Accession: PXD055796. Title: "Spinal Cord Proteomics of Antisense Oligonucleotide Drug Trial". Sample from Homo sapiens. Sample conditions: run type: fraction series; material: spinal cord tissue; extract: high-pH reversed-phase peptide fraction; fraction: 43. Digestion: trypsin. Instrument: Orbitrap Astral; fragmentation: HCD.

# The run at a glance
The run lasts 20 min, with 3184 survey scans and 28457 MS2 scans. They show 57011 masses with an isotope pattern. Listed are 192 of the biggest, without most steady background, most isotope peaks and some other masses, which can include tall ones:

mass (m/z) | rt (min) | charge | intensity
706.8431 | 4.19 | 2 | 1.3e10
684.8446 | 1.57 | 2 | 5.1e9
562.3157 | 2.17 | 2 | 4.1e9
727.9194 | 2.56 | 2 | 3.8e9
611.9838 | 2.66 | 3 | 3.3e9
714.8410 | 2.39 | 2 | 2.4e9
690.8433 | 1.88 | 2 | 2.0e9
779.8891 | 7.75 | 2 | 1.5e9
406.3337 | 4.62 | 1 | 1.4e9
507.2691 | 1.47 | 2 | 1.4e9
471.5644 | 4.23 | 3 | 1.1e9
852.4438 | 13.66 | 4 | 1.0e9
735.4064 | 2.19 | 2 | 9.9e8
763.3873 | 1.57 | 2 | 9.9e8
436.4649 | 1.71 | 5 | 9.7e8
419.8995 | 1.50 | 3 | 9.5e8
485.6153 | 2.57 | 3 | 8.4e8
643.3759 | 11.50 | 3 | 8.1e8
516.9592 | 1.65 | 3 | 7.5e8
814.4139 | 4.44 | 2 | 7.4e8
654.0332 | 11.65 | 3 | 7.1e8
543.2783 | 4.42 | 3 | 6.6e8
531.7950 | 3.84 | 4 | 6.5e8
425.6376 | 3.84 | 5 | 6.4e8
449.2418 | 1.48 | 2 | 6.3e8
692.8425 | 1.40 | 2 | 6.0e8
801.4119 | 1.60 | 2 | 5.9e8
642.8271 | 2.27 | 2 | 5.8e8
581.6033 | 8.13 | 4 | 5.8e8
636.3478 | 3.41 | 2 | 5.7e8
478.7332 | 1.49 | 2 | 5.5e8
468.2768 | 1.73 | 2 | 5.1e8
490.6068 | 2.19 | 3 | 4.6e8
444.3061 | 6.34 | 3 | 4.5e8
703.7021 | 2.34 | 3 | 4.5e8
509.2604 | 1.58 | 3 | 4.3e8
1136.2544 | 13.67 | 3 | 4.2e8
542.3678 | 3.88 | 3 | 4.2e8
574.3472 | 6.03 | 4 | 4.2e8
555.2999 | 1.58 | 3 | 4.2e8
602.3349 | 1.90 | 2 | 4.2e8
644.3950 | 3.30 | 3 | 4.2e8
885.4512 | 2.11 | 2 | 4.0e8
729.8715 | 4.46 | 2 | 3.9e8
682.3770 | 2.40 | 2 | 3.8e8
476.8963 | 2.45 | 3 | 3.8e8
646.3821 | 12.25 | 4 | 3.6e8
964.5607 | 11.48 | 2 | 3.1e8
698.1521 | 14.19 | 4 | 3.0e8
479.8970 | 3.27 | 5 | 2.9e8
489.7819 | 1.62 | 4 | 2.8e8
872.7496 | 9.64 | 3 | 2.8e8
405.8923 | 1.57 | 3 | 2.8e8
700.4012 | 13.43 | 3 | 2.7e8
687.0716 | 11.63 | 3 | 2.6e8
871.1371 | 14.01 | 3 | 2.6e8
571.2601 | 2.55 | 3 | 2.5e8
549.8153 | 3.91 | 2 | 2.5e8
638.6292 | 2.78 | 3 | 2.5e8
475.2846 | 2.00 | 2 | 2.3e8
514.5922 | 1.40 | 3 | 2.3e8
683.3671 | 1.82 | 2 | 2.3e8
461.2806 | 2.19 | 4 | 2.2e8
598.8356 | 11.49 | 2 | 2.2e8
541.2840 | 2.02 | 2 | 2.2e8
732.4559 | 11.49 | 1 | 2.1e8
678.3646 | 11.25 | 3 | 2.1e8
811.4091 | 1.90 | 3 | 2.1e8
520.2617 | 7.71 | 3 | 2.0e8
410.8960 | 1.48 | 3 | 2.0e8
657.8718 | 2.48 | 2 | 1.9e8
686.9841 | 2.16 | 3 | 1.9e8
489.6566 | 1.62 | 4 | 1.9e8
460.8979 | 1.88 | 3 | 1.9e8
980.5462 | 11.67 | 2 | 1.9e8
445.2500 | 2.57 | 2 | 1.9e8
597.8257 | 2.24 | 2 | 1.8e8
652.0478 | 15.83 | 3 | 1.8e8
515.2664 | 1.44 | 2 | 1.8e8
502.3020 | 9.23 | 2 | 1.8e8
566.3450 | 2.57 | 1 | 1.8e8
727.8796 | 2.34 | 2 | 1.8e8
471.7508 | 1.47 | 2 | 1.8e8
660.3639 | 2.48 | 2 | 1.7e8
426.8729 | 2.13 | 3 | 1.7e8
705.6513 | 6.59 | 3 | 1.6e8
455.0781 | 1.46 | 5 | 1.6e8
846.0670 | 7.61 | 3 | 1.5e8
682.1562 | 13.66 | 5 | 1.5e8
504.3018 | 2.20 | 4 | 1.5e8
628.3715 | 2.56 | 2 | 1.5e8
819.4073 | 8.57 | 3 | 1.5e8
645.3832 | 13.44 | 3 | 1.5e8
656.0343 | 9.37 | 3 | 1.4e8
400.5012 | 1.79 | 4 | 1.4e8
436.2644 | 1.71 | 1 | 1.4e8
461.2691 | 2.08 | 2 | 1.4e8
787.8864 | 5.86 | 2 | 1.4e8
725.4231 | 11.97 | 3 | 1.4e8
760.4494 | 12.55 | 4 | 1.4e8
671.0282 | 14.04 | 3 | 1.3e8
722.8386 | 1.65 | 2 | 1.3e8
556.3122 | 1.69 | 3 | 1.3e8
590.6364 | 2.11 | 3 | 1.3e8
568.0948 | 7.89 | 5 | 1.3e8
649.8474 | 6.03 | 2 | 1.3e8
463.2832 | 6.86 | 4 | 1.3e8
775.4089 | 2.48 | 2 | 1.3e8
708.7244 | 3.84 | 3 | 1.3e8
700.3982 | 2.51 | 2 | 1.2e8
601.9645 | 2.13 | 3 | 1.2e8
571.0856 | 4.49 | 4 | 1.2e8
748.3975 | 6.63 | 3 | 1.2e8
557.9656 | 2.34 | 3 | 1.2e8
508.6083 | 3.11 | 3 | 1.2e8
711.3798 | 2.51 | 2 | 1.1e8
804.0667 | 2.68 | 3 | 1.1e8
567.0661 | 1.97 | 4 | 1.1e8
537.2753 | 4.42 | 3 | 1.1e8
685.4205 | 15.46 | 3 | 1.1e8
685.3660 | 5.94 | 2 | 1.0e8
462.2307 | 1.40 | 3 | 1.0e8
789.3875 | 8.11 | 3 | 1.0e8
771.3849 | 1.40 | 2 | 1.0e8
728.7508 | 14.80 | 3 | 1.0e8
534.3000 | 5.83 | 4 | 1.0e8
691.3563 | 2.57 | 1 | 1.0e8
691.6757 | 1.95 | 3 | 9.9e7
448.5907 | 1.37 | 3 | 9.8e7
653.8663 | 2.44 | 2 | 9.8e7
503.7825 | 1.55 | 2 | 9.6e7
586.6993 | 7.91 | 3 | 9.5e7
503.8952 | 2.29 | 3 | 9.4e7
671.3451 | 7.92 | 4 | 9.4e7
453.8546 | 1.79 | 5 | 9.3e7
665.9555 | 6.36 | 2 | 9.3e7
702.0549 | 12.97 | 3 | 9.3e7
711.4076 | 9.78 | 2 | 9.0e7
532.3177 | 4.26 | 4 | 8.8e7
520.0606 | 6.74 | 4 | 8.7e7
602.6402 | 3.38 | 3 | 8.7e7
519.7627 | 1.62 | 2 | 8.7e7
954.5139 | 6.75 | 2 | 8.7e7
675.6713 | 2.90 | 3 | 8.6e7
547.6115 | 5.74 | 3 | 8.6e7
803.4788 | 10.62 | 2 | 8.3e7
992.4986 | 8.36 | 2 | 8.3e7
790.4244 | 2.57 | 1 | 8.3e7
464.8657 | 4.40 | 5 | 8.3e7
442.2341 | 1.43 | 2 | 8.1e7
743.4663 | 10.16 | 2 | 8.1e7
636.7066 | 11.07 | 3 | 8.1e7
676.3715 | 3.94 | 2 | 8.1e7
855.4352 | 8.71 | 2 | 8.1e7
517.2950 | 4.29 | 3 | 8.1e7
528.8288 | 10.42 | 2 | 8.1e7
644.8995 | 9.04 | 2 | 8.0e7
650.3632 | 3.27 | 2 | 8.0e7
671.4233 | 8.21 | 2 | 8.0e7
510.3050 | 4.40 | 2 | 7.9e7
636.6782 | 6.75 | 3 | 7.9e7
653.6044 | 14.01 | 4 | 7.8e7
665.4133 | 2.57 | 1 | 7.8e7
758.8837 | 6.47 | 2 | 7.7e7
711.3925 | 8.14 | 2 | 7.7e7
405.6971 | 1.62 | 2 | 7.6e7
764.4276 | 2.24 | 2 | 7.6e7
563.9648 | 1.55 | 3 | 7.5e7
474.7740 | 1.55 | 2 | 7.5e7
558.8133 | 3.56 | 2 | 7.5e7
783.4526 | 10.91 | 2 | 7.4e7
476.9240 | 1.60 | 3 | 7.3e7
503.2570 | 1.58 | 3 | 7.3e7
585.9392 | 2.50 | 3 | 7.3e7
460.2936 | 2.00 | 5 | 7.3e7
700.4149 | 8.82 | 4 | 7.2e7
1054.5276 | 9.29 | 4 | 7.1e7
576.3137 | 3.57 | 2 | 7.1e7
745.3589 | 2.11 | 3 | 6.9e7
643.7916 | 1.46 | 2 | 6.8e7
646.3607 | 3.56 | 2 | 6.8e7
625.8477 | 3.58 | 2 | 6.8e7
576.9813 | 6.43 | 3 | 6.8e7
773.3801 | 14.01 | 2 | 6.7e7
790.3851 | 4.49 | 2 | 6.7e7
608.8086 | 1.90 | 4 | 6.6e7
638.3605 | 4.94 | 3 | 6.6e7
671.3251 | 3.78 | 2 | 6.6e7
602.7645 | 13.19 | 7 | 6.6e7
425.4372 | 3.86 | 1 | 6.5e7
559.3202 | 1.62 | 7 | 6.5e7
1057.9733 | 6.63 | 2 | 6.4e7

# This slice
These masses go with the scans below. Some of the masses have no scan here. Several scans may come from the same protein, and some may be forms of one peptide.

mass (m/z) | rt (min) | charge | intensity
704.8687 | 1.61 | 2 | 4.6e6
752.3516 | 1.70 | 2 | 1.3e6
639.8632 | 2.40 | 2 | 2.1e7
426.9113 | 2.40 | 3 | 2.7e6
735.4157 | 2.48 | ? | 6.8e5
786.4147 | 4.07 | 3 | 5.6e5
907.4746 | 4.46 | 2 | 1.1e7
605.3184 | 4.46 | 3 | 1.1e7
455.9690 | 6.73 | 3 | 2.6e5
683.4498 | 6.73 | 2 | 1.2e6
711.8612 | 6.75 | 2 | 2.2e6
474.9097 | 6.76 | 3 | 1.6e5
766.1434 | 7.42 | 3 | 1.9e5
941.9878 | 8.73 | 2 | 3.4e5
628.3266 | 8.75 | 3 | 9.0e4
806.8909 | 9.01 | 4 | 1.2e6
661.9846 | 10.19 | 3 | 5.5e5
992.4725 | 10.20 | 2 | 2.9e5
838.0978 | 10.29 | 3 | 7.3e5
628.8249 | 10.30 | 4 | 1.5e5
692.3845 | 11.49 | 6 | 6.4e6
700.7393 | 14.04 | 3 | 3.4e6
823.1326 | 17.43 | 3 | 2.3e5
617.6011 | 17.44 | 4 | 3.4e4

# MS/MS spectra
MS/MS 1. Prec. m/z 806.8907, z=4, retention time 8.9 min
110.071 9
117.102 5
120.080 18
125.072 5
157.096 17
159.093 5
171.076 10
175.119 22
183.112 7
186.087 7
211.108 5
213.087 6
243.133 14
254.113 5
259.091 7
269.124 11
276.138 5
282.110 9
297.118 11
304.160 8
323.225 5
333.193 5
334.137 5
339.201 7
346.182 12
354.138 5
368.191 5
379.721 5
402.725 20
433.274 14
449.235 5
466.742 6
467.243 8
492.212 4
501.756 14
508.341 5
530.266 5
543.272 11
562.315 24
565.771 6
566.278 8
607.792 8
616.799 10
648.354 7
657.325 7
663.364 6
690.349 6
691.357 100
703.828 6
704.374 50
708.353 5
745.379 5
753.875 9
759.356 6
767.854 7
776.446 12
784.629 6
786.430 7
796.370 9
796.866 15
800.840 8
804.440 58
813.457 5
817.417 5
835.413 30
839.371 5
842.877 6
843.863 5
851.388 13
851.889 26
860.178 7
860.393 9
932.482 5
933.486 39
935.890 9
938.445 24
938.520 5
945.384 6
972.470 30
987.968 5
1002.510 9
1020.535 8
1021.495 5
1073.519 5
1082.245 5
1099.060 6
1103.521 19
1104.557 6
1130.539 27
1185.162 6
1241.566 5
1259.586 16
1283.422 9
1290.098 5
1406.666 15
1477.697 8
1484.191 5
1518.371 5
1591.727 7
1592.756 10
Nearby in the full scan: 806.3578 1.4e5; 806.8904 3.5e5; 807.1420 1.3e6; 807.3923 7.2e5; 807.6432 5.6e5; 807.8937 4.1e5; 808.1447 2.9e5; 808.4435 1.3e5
Matched peaks: 175.12 (y1 +R), 304.16 (y2 +E), 704.37 (y6), 835.41 (y7 +M), 972.47 (y8 +H), 1073.52 (y9 +T), 1130.54 (y10 +G), 565.77 (y10 2+), 1259.59 (y11 +E), 1406.67 (y12 +F), 703.83 (y12 2+), 1477.70 (y13 +A), 767.85 (y14 2+ +G), 1591.73 (y15 +G), 796.37 (y15 2+), 860.39 (y16 2+ +Q), 938.45 (y18 2+ +GV), 987.97 (y19 2+ +V), 433.27 (b1 +(+304.21)-Q), 562.32 (b2 +E), 691.36 (b3 +E), 804.44 (b4 +L), 933.49 (b5 +E), 1241.57 (y11-H2O), 759.36 (y14-NH3 2+), 851.39 (y16-H2O 2+), 851.89 (y16-NH3 2+), 786.43 (b4-H2O), 1002.51 (b6-H2O), 663.36 (a3), 776.45 (a4), 157.10 (VG internal), 186.09 (QG internal), 243.13 (EL internal), 259.09 (EE internal), 334.14 (FEG internal), 110.07 (imm. H), 120.08 (imm. F), 566.28 (y10 2+ isotope), 796.87 (y15 2+ isotope)
Putative peptide: (+304.21)-QEELESTEVGVQGGAFEGTHMGPFVER
Confidence: 99%

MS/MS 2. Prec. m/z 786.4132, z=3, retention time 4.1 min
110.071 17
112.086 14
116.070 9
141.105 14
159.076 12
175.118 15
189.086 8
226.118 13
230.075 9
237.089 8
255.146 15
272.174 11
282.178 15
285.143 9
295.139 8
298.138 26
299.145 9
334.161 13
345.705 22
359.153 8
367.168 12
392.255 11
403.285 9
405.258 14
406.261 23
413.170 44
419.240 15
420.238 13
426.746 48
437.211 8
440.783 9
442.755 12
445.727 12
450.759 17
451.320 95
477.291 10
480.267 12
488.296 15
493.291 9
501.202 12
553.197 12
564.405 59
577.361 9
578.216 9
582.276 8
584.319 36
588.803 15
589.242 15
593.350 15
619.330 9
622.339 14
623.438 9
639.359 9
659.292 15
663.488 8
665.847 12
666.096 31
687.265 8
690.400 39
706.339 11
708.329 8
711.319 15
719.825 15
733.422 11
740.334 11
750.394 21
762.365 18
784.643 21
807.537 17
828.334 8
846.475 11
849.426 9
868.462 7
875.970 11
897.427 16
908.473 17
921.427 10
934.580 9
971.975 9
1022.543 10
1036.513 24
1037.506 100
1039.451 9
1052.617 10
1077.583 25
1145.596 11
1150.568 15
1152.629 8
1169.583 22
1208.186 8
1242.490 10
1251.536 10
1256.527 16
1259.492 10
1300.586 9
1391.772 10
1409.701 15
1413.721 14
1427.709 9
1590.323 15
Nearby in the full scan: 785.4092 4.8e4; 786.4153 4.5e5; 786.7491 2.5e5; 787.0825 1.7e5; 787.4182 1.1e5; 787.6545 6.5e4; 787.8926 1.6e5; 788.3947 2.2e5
Matched peaks: 451.32 (y1 +K(+304.21)), 564.41 (y2 +I), 807.54 (y5 +SGV), 1152.63 (y8 +EDT), 868.46 (y14 2+), 406.26 (b1 +(+304.21)-T), 493.29 (b2 +S), 622.34 (b3 +E), 750.39 (b4 +Q), 908.47 (b6 +TG), 1037.51 (b7 +E), 298.14 (EPA internal), 359.15 (EQT internal)
Putative peptide: (+304.21)-TSEQTGEPAEDTSGVIK(+304.21)
Confidence: 99%

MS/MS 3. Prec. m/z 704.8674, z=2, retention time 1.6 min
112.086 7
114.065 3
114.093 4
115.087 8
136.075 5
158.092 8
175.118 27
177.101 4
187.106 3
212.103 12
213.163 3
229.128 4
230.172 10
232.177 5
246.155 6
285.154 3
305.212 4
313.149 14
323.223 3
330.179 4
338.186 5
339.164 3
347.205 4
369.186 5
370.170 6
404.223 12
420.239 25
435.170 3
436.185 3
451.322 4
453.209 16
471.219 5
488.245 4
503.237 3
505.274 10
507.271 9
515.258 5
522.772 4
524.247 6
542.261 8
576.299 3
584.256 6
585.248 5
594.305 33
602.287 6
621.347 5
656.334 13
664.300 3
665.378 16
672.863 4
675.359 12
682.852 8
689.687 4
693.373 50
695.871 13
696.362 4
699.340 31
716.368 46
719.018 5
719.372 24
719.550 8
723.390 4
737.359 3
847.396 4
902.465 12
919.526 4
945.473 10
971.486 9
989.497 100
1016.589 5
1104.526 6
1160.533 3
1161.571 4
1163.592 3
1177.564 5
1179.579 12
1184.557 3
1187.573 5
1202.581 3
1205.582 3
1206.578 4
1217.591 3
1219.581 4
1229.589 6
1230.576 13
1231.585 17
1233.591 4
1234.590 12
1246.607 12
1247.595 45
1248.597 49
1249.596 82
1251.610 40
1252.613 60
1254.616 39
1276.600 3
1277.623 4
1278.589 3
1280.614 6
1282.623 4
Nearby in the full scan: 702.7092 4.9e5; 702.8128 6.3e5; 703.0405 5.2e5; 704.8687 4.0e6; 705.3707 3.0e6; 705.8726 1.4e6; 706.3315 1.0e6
Matched peaks: 175.12 (y1 +R), 246.16 (y2 +A), 347.21 (y3 +T), 404.22 (y4 +G), 505.27 (y5 +T), 716.37 (y7 +PN), 902.47 (y9 +SV), 989.50 (y10 +S), 420.24 (b1 +(+304.21)-D), 507.27 (b2 +S), 594.31 (b3 +S), 693.37 (b4 +V), 1163.59 (b9), 158.09 (y1-NH3), 229.13 (y2-NH3), 330.18 (y3-NH3), 488.25 (y5-NH3), 602.29 (y6-NH3), 699.34 (y7-NH3), 971.49 (y10-H2O), 576.30 (b3-H2O), 675.36 (b4-H2O), 1217.59 (b10-NH3), 665.38 (a4), 695.87 (p-H2O 2+), 696.36 (p-NH3 2+), 313.15 (PNT internal), 370.17 (PNTG internal), 471.22 (PNTGT internal), 112.09 (imm. R-NH3), 305.21 (tag ion)
Putative peptide: (+304.21)-DSSVPNTGTAR
Confidence: 99%

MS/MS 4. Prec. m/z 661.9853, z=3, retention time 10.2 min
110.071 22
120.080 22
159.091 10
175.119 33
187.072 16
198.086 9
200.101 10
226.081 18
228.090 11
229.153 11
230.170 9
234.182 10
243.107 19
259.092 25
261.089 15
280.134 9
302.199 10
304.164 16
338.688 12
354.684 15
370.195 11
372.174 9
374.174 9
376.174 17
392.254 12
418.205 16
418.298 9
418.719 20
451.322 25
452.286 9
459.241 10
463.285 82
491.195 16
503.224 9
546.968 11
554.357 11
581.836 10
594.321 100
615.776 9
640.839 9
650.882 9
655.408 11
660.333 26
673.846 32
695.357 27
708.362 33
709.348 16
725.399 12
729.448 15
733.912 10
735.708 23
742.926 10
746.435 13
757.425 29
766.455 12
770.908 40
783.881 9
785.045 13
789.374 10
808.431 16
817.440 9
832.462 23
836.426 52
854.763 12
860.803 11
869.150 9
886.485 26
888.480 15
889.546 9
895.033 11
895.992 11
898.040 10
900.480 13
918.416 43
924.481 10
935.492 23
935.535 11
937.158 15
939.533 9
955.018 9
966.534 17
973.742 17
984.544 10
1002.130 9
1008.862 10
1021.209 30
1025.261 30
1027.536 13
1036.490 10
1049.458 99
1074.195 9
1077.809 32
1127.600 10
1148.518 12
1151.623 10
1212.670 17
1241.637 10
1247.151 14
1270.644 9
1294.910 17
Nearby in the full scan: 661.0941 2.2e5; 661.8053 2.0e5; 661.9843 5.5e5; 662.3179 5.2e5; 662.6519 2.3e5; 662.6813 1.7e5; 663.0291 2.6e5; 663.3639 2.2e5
Matched peaks: 175.12 (y1 +R), 304.16 (y2 +E), 418.21 (y3 +N), 660.33 (y5 +LE), 789.37 (y6 +E), 918.42 (y7 +E), 1049.46 (y8 +M), 1148.52 (y9 +V), 463.29 (b2 +(+304.21)-SA), 594.32 (b3 +M), 708.36 (b4 +N), 836.43 (b5 +Q), 935.49 (b6 +V), 808.43 (a5), 372.17 (EEL internal)
Putative peptide: (+304.21)-SAMNQVMEELENER
Confidence: 99%

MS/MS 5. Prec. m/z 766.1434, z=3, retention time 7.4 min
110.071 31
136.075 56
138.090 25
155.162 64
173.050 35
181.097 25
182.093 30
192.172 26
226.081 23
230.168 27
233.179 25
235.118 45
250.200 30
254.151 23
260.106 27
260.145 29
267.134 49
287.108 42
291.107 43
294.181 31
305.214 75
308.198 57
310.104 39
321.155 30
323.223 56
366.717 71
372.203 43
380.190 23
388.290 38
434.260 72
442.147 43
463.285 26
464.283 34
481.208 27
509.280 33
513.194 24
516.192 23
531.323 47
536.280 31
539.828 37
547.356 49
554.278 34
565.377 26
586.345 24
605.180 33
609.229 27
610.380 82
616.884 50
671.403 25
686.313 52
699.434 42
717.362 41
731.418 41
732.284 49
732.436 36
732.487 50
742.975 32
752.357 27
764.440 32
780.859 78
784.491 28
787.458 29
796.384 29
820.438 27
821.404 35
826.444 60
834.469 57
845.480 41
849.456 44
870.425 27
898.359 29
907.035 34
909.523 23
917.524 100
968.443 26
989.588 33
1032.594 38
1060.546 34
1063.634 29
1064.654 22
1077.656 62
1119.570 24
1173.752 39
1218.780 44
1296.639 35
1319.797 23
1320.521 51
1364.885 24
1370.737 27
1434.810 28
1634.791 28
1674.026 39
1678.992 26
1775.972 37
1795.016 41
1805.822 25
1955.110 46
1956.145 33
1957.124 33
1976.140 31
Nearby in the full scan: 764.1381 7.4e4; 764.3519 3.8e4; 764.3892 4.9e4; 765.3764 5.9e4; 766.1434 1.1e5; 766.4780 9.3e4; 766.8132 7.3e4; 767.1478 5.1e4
Matched peaks: 671.40 (y3 +GYK(+304.21)), 784.49 (y4 +L), 1077.66 (y7 +PPV), 463.29 (b2 +(+304.21)-GT), 787.46 (b5 +PIN), 610.38 (b6 2+ +K(+304.21)), 136.08 (imm. Y), 305.21 (tag ion)
Putative peptide: (+304.21)-GTPINK(+304.21)PPVLGYK(+304.21)
Confidence: 90%

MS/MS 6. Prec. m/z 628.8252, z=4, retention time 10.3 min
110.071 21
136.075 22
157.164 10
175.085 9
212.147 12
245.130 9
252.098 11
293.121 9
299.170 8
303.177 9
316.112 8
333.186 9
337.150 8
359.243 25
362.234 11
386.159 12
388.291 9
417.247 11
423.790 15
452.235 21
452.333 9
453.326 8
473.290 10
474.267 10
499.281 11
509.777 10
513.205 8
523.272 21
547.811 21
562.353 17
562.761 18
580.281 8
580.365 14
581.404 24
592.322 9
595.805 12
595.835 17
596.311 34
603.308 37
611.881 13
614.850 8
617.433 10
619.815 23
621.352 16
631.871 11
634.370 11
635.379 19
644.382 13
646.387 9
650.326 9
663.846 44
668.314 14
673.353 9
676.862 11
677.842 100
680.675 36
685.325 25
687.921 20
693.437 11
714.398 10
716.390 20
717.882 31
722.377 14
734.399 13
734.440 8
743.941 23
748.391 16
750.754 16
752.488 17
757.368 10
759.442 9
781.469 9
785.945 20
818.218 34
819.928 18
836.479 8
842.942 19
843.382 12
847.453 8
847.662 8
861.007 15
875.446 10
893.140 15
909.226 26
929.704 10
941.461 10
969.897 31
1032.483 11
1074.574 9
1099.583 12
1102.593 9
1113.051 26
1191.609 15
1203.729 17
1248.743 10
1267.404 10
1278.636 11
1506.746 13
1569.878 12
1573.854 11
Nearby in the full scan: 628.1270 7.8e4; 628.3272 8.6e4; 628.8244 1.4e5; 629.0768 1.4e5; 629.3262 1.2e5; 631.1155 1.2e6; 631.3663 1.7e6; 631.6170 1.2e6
Matched peaks: 359.24 (y3 +AIR), 474.27 (y4 +D), 603.31 (y5 +E), 716.39 (y6 +L), 523.27 (y9 2+ +NSQ), 1191.61 (b7), 596.31 (b7 2+), 677.84 (b8 2+ +Y), 734.40 (b9 2+ +L), 1113.05 (b16 2+), 316.11 (EDA internal), 136.08 (imm. Y)
Putative peptide: (+304.21)-RLEEETEYLNSQLEDAIR
Confidence: 90%

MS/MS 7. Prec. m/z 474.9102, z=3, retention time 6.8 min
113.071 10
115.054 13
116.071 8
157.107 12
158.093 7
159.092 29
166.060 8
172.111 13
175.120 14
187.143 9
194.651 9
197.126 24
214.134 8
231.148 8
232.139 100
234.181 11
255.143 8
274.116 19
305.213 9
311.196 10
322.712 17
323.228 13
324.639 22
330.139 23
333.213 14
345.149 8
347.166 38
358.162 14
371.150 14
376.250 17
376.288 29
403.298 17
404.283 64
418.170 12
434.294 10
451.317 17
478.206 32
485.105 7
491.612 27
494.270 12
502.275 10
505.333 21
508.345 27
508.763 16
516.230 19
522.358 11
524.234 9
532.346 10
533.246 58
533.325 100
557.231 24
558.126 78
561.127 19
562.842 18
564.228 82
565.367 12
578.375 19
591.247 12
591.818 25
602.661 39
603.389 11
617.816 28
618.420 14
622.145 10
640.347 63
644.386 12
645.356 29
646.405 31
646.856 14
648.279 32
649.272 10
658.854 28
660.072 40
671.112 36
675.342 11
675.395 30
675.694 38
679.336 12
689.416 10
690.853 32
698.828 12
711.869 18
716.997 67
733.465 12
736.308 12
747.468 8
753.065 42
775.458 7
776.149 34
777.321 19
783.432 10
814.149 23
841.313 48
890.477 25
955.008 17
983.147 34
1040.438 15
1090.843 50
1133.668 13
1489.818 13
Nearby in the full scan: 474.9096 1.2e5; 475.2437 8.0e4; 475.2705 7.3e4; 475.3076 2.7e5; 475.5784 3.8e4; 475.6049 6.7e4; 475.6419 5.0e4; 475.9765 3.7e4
Matched peaks: 175.12 (y1 +R), 232.14 (y2 +G), 347.17 (y3 +N(+0.98)), 533.25 (y4 +W), 648.28 (y5 +D), 324.64 (y5 2+), 777.32 (y6 +E), 404.28 (b1 +(+304.21)-V), 533.33 (b2 +E), 646.41 (b3 +L), 775.46 (b4 +E), 890.48 (b5 +D), 157.11 (y1-H2O), 158.09 (y1-NH3), 330.14 (y3-NH3), 516.23 (y4-NH3), 376.29 (a1), 505.33 (a2), 618.42 (a3), 358.16 (LED internal), 159.09 (imm. W), 305.21 (tag ion)
Putative peptide: (+304.21)-VELEDWN(+0.98)GR
Confidence: 99%

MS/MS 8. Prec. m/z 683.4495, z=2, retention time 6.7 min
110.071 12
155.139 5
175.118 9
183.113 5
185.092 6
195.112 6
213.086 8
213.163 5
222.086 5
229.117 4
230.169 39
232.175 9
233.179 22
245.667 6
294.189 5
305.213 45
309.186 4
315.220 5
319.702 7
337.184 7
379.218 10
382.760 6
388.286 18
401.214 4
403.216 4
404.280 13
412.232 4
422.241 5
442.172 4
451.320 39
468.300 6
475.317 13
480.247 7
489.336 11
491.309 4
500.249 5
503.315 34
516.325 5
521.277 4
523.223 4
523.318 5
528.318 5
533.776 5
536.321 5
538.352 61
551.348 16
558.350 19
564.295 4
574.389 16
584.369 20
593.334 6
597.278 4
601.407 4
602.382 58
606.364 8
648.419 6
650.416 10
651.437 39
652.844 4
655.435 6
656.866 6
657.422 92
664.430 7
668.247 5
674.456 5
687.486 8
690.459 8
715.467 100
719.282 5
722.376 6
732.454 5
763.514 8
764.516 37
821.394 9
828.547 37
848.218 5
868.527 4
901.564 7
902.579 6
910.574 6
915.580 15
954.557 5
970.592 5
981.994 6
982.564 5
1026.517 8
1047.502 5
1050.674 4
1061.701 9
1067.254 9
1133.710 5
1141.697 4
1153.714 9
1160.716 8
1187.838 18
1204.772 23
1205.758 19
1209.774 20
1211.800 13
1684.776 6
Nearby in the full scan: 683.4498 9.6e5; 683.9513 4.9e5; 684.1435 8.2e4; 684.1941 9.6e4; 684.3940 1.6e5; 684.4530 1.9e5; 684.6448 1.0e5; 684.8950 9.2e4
Matched peaks: 451.32 (y1 +K(+304.21)), 538.35 (y2 +S), 651.44 (y3 +I), 764.52 (y4 +I), 382.76 (y4 2+), 503.32 (b2 +(+304.21)-PT), 602.38 (b3 +V), 715.47 (b4 +I), 828.55 (b5 +I), 915.58 (b6 +S), 584.37 (b3-H2O), 475.32 (a2), 574.39 (a3), 305.21 (tag ion)
Putative peptide: (+304.21)-PTVIISK(+304.21)
Confidence: 90%

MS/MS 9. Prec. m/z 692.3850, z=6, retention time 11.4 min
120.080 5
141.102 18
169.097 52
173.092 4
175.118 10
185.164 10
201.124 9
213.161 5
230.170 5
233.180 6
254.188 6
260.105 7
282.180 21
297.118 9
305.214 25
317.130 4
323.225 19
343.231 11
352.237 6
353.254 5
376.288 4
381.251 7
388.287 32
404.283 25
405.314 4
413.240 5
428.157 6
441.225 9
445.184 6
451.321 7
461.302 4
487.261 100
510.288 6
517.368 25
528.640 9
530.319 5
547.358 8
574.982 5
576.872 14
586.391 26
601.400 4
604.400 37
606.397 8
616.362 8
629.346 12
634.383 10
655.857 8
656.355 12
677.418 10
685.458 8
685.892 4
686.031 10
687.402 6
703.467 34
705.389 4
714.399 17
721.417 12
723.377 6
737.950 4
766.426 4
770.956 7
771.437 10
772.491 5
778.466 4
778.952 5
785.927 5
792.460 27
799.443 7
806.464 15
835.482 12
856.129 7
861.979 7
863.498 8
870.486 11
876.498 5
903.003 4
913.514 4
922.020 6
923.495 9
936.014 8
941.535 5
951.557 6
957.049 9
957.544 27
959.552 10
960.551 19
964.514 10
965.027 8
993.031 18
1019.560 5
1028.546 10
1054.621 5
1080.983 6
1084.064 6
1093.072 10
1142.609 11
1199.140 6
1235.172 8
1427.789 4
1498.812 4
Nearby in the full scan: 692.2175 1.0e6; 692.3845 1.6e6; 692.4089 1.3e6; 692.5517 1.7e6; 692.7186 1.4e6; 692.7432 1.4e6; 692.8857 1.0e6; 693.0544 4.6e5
Matched peaks: 175.12 (y1 +R), 404.28 (b1 +(+304.21)-V), 517.37 (b2 +L), 604.40 (b3 +S), 703.47 (b4 +V), 863.50 (b5 +C(+57.02)), 960.55 (b6 +P), 586.39 (b3-H2O), 685.46 (b4-H2O), 376.29 (a1), 305.21 (tag ion)
Putative peptide: (+304.21)-VLSVC(+57.02)PSN(+0.98)K(+304.21)PAIVEAGGM(+15.99)QALGK(+304.21)HLTSNSPR at M+1
Confidence: 25%
Other candidates: (+304.21)-VLSVC(+57.02)PSNK(+304.21)PAIVEAGGM(+15.99)QALGK(+304.21)HLTSN(+0.98)SPR at M+1, probability 20%; (+304.21)-VLSVC(+57.02)PSNK(+304.21)PAIVEAGGM(+15.99)Q(+0.98)ALGK(+304.21)HLTSNSPR at M+1, probability 10%; another sequence or form, probability 45%

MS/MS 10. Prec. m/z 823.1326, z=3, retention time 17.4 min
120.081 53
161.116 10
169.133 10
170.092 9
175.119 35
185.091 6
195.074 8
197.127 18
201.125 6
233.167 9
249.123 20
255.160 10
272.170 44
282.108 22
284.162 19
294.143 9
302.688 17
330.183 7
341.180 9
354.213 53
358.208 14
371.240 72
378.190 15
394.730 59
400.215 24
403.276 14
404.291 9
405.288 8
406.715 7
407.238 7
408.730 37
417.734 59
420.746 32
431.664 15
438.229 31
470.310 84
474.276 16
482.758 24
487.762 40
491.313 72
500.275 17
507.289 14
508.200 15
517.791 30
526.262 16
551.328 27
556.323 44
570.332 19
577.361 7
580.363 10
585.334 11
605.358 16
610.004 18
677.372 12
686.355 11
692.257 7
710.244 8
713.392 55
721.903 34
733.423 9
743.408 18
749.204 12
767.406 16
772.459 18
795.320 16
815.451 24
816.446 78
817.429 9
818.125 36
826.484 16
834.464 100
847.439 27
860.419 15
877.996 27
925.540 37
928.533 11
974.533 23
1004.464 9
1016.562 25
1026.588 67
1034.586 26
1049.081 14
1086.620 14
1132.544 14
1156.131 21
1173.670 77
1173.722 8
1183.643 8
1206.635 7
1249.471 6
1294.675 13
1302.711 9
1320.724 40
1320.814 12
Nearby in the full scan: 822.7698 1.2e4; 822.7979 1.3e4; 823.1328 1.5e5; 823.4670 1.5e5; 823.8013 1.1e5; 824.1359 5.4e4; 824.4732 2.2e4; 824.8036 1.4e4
Matched peaks: 175.12 (y1 +R), 371.24 (y3 +PV), 470.31 (y4 +V), 585.33 (y5 +D), 713.39 (y6 +Q), 826.48 (y7 +L), 925.54 (y8 +V), 1026.59 (y9 +T), 1173.67 (y10 +F), 1320.72 (y11 +F), 491.31 (b2 +(+304.21)-VS), 605.36 (b3 +N), 733.42 (b4 +Q), 834.46 (b5 +T), 1034.59 (b7 +LS), 354.21 (y3-NH3), 284.16 (y5-H2O 2+), 1302.71 (y11-H2O), 816.45 (b5-H2O), 817.43 (b5-NH3), 1016.56 (b7-H2O), 577.36 (a3), 169.13 (VP-CO internal), 197.13 (VP internal), 201.13 (LS internal), 249.12 (FT internal), 120.08 (imm. F)
Putative peptide: (+304.21)-VSNQTLSLFFTVLQDVPVR
Confidence: 99%

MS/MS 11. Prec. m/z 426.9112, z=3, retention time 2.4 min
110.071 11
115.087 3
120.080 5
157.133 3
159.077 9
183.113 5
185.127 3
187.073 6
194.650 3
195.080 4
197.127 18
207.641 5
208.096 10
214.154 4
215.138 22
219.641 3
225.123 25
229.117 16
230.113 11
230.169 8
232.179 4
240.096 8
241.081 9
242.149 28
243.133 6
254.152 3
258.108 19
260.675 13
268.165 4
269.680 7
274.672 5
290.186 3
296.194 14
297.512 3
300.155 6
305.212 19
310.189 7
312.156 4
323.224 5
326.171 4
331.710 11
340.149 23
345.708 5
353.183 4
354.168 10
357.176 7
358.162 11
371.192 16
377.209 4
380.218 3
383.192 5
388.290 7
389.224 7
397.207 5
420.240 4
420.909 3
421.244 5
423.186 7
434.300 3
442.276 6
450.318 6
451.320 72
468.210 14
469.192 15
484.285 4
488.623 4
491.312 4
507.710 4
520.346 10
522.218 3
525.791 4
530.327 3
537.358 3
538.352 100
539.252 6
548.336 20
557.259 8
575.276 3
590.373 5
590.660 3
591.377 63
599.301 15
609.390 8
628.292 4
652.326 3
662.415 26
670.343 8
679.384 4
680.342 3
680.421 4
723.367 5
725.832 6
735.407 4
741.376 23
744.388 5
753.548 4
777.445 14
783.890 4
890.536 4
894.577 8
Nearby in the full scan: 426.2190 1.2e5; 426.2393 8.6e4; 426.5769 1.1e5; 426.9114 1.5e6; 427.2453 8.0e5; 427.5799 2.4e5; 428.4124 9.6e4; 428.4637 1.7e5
Matched peaks: 451.32 (y1 +K(+304.21)), 538.35 (y2 +S), 269.68 (y2 2+), 609.39 (y3 +A), 680.42 (y4 +A), 242.15 (b2 +LQ), 371.19 (b3 +E), 599.30 (b5 +LD), 670.34 (b6 +A), 741.38 (b7 +A), 520.35 (y2-H2O), 260.68 (y2-H2O 2+), 591.38 (y3-H2O), 296.19 (y3-H2O 2+), 662.42 (y4-H2O), 331.71 (y4-H2O 2+), 777.45 (y5-H2O), 389.22 (y5-H2O 2+), 890.54 (y6-H2O), 225.12 (b2-NH3), 353.18 (b3-H2O), 354.17 (b3-NH3), 652.33 (b6-H2O), 723.37 (b7-H2O), 214.15 (a2), 420.91 (p-H2O 3+), 159.08 (AS internal), 187.07 (DA internal), 215.14 (EL-CO internal), 229.12 (LD internal), 230.11 (AAS internal), 240.10 (QE-H2O internal), 243.13 (EL internal), 258.11 (QE internal), 300.16 (LDA internal), 340.15 (ELD-H2O internal), 358.16 (ELD internal), 305.21 (tag ion)
Putative peptide: LQELDAASK(+304.21)
Confidence: 99%

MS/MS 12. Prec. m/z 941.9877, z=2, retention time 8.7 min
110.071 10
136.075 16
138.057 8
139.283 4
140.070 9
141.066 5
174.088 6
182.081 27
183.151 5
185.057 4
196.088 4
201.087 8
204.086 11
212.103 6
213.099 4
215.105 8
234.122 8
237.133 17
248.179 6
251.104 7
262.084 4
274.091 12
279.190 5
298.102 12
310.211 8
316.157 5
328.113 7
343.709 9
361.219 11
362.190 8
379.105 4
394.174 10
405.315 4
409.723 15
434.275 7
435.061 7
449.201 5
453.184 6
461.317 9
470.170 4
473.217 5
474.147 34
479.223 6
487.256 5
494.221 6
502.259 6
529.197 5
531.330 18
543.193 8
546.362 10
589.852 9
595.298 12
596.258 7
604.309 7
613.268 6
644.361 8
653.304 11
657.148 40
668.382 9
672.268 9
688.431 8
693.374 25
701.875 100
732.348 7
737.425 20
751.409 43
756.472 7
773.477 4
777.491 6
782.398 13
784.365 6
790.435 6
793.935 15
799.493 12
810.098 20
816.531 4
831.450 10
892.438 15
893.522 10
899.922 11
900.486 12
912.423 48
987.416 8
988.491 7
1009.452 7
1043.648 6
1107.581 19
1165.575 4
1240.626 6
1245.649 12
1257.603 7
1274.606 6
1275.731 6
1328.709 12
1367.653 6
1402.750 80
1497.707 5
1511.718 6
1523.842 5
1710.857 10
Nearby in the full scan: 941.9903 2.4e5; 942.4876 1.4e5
Matched peaks: 182.08 (y1 +Y), 596.26 (y5), 461.32 (b1 +(+304.21)-R), 816.53 (b4 +LEI), 1043.65 (b6 +IN), 644.36 (b8 2+ +ED), 1402.75 (b9 +D), 701.88 (b9 2+), 751.41 (b10 2+ +V), 799.49 (b4-NH3), 693.37 (b9-NH3 2+), 474.15 (NEDD internal), 136.08 (imm. Y)
Putative peptide: (+304.21)-RLEIINEDDVEAY
Confidence: 95%

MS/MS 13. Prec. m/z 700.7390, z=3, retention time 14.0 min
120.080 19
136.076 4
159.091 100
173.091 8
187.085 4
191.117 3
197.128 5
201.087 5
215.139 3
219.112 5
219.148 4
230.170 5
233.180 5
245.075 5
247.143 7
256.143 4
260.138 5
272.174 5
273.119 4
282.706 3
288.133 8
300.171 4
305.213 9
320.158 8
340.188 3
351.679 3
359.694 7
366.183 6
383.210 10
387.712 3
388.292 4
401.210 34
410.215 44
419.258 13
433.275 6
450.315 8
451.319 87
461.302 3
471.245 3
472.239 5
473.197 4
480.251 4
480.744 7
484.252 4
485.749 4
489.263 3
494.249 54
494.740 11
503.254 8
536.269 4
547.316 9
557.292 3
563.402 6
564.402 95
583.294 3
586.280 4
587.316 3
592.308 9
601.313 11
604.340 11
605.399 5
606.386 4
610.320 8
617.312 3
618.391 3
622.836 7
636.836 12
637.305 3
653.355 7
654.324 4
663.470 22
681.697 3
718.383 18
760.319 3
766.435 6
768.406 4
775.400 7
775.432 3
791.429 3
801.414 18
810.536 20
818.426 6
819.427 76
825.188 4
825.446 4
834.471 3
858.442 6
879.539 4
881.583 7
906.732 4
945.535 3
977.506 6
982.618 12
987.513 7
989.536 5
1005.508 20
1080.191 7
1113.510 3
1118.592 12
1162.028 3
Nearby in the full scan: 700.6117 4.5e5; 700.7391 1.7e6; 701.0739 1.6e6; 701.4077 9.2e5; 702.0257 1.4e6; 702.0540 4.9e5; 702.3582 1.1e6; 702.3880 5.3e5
Matched peaks: 451.32 (y1 +K(+304.21)), 564.40 (y2 +L), 282.71 (y2 2+), 663.47 (y3 +V), 810.54 (y4 +F), 881.58 (y5 +A), 982.62 (y6 +T), 419.26 (b1 +(+304.21)-N), 547.32 (b2 +Q), 604.34 (b3 +G), 718.38 (b4 +N), 819.43 (b5 +T), 1005.51 (b6 +W), 1118.59 (b7 +L), 587.32 (b3-NH3), 801.41 (b5-H2O), 987.51 (b6-H2O), 791.43 (a5), 977.51 (a6), 173.09 (TA internal), 191.12 (AF-CO internal), 197.13 (LT-H2O internal), 215.14 (LT internal), 219.11 (AF internal), 219.15 (FV-CO internal), 247.14 (FV internal), 260.14 (TW-CO internal), 272.17 (WL-CO internal), 273.12 (GNT internal), 288.13 (TW internal), 300.17 (WL internal), 320.16 (TAF internal), 120.08 (imm. F), 159.09 (imm. W), 305.21 (tag ion)
Putative peptide: (+304.21)-NQGNTWLTAFVLK(+304.21)
Confidence: 99%

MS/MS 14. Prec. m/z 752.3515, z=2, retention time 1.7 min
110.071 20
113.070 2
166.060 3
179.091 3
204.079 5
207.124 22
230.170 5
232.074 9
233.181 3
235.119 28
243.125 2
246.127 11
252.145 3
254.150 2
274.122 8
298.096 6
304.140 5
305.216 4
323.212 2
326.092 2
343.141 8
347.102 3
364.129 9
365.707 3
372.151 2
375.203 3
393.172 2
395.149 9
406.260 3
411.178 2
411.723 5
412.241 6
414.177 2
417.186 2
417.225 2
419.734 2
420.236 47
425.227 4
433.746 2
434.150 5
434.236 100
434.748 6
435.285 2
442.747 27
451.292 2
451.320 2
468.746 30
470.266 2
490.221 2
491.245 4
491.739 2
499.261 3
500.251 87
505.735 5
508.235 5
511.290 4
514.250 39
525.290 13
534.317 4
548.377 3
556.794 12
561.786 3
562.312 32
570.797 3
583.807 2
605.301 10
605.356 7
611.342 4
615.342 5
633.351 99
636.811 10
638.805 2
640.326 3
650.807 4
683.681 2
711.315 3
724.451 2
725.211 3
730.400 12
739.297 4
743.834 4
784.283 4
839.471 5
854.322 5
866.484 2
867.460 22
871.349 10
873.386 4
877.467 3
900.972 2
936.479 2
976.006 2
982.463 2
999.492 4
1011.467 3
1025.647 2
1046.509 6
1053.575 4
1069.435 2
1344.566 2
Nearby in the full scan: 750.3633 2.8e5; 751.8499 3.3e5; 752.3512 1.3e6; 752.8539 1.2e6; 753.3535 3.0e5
Matched peaks: 364.13 (y3 +C(+57.02)AN), 871.35 (y7), 562.31 (b2 +(+304.21)-EQ), 633.35 (b3 +A), 730.40 (b4 +P), 867.46 (b5 +H), 434.24 (b5 2+), 514.25 (b6 2+ +C(+57.02)), 570.80 (b7 2+ +I), 650.81 (b8 2+ +C(+57.02)), 347.10 (y3-NH3), 854.32 (y7-NH3), 615.34 (b3-H2O), 425.23 (b5-H2O 2+), 505.74 (b6-NH3 2+), 561.79 (b7-H2O 2+), 406.26 (a1), 534.32 (a2), 605.36 (a3), 839.47 (a5), 743.83 (p-NH3 2+), 204.08 (C(+57.02)A-CO internal), 207.12 (PH-CO internal), 232.07 (C(+57.02)A internal), 235.12 (PH internal), 246.13 (C(+57.02)I-CO internal), 274.12 (C(+57.02)I internal), 298.10 (HC(+57.02) internal), 395.15 (PHC(+57.02) internal), 411.18 (HC(+57.02)I internal), 434.15 (C(+57.02)IC(+57.02) internal), 508.24 (PHC(+57.02)I internal), 739.30 (PHC(+57.02)IC(+57.02)A internal), 110.07 (imm. H), 305.22 (tag ion)
Putative peptide: (+304.21)-EQAPHC(+57.02)IC(+57.02)AN
Confidence: 98%

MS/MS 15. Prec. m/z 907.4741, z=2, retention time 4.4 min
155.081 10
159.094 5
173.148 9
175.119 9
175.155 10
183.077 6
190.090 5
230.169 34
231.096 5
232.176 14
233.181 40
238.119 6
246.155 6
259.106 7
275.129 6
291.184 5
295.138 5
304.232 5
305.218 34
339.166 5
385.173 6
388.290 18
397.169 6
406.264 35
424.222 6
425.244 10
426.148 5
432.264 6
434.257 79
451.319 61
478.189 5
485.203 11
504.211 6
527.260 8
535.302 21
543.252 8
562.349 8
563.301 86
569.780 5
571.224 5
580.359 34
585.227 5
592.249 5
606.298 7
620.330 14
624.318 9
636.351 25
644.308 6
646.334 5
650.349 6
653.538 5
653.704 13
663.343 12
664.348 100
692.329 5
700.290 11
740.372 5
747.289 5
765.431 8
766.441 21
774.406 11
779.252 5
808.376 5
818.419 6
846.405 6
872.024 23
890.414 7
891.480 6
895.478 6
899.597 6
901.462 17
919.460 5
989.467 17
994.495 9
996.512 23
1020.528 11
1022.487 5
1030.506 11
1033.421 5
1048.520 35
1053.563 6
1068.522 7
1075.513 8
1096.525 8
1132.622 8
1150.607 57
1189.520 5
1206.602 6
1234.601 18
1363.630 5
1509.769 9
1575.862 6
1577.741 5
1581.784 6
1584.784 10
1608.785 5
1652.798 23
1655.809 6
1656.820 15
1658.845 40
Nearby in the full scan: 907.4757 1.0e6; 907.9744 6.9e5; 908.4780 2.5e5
Matched peaks: 451.32 (y1 +K(+304.21)), 580.36 (y2 +E), 766.44 (y3 +W), 895.48 (y4 +E), 996.51 (y5 +T), 1053.56 (y6 +G), 1150.61 (y7 +P), 434.26 (b1 +(+304.21)-E), 563.30 (b2 +E), 664.35 (b3 +T), 818.42 (b5 +PG), 919.46 (b6 +T), 1048.52 (b7 +E), 1234.60 (b8 +W), 1363.63 (b9 +E), 562.35 (y2-H2O), 646.33 (b3-H2O), 901.46 (b6-H2O), 1030.51 (b7-H2O), 406.26 (a1), 535.30 (a2), 636.35 (a3), 1206.60 (a8), 155.08 (PG internal), 231.10 (ET internal), 385.17 (ETPG internal), 700.29 (PGTEWE internal), 159.09 (imm. W)
Putative peptide: (+304.21)-EETPGTEWEK(+304.21)
Confidence: 99%

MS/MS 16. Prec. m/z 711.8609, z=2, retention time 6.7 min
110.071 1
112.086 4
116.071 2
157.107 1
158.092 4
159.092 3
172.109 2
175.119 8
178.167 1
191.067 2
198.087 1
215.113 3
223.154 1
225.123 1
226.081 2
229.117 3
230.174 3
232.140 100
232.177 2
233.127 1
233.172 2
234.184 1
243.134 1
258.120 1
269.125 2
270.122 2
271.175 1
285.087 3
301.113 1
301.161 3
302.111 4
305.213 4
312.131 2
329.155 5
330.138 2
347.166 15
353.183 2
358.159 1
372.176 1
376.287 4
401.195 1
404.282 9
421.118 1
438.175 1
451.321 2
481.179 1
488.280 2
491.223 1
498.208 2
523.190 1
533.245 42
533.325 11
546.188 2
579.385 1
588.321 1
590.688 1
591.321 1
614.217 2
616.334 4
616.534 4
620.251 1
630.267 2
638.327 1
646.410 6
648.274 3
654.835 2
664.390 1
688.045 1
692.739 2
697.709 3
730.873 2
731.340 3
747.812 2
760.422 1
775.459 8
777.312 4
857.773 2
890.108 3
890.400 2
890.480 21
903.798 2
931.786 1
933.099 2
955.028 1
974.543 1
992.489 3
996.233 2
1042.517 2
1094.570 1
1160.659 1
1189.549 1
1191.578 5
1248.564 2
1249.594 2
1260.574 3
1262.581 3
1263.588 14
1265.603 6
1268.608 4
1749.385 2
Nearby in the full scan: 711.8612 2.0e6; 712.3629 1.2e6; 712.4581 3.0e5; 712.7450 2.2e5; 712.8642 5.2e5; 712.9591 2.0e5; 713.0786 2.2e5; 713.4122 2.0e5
Same neutral mass as scan 7, in a different charge state and at about the same time. Recurring here: scan 7's b4, b5, y1, y2, y3, y4, y5 and y6.
Matched peaks: 175.12 (y1 +R), 232.14 (y2 +G), 347.17 (y3 +N(+0.98)), 533.25 (y4 +W), 648.27 (y5 +D), 777.31 (y6 +E), 890.40 (y7 +L), 404.28 (b1 +(+304.21)-V), 533.33 (b2 +E), 646.41 (b3 +L), 775.46 (b4 +E), 890.48 (b5 +D), 1191.58 (b7 +WN(+0.98)), 157.11 (y1-H2O), 158.09 (y1-NH3), 215.11 (y2-NH3), 329.16 (y3-H2O), 330.14 (y3-NH3), 630.27 (y5-H2O), 376.29 (a1), 225.12 (EL-H2O internal), 243.13 (EL internal), 302.11 (DW internal), 358.16 (LED internal), 372.18 (ELE internal), 112.09 (imm. R-NH3), 159.09 (imm. W), 305.21 (tag ion)
Putative peptide: (+304.21)-VELEDWN(+0.98)GR
Confidence: 99%

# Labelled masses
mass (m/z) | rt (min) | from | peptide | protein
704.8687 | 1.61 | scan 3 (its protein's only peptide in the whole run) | (+304.21)-DSSVPNTGTAR | C5 (rests on one peptide)
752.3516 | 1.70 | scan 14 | (+304.21)-EQAPHC(+57.02)IC(+57.02)AN | A2M
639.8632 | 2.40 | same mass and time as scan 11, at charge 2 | LQELDAASK(+304.21) | CLTB
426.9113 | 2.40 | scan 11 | LQELDAASK(+304.21) | CLTB
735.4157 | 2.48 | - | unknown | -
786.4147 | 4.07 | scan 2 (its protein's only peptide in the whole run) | (+304.21)-TSEQTGEPAEDTSGVIK(+304.21) | DUS2 (rests on one peptide)
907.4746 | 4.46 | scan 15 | (+304.21)-EETPGTEWEK(+304.21) | CLTB
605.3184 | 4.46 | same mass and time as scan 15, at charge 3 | (+304.21)-EETPGTEWEK(+304.21) | CLTB
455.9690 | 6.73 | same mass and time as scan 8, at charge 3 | (+304.21)-PTVIISK(+304.21) | PMP2
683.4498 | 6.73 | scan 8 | (+304.21)-PTVIISK(+304.21) | PMP2
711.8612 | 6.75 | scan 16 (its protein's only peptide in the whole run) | (+304.21)-VELEDWN(+0.98)GR | FGG (rests on one peptide)
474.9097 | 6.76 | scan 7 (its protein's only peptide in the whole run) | (+304.21)-VELEDWN(+0.98)GR | FGG (rests on one peptide)
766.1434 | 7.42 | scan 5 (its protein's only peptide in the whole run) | (+304.21)-GTPINK(+304.21)PPVLGYK(+304.21) | ARID4A (rests on one peptide)
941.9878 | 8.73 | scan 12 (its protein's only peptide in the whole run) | (+304.21)-RLEIINEDDVEAY | NTRK2 (rests on one peptide)
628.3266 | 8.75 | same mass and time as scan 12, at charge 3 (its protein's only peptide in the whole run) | (+304.21)-RLEIINEDDVEAY | NTRK2 (rests on one peptide)
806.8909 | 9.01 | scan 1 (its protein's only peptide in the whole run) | (+304.21)-QEELESTEVGVQGGAFEGTHMGPFVER | EHD2 (rests on one peptide)
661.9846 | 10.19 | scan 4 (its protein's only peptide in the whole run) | (+304.21)-SAMNQVMEELENER | FCHSD2 (rests on one peptide)
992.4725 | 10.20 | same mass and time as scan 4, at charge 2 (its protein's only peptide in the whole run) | (+304.21)-SAMNQVMEELENER | FCHSD2 (rests on one peptide)
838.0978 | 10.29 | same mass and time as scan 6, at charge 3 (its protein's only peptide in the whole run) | (+304.21)-RLEEETEYLNSQLEDAIR | BICD2 (rests on one peptide)
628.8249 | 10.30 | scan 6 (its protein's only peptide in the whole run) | (+304.21)-RLEEETEYLNSQLEDAIR | BICD2 (rests on one peptide)
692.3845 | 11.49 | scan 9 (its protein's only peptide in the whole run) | (+304.21)-VLSVC(+57.02)PSN(+0.98)K(+304.21)PAIVEAGGM(+15.99)QALGK(+304.21)HLTSNSPR at M+1 (only a guess) | JUP, if the peptide is right (rests on one peptide)
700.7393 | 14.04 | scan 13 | (+304.21)-NQGNTWLTAFVLK(+304.21) | A2M (or a close relative)
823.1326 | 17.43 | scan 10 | (+304.21)-VSNQTLSLFFTVLQDVPVR | A2M
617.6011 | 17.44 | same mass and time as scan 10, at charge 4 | (+304.21)-VSNQTLSLFFTVLQDVPVR | A2M

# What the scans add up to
- Scans 10, 13 and 14: 3 peptides of Alpha-2-macroglobulin (A2M, P01023). These scans cover residues 842-851, 1035-1047 and 1422-1440 of its 1474 residues. 1 of the peptides could also come from a close relative.
- Scans 11 and 15: 2 peptides of Clathrin light chain B (CLTB, P09497). These scans cover residues 114-122 and 185-194 of its 229 residues.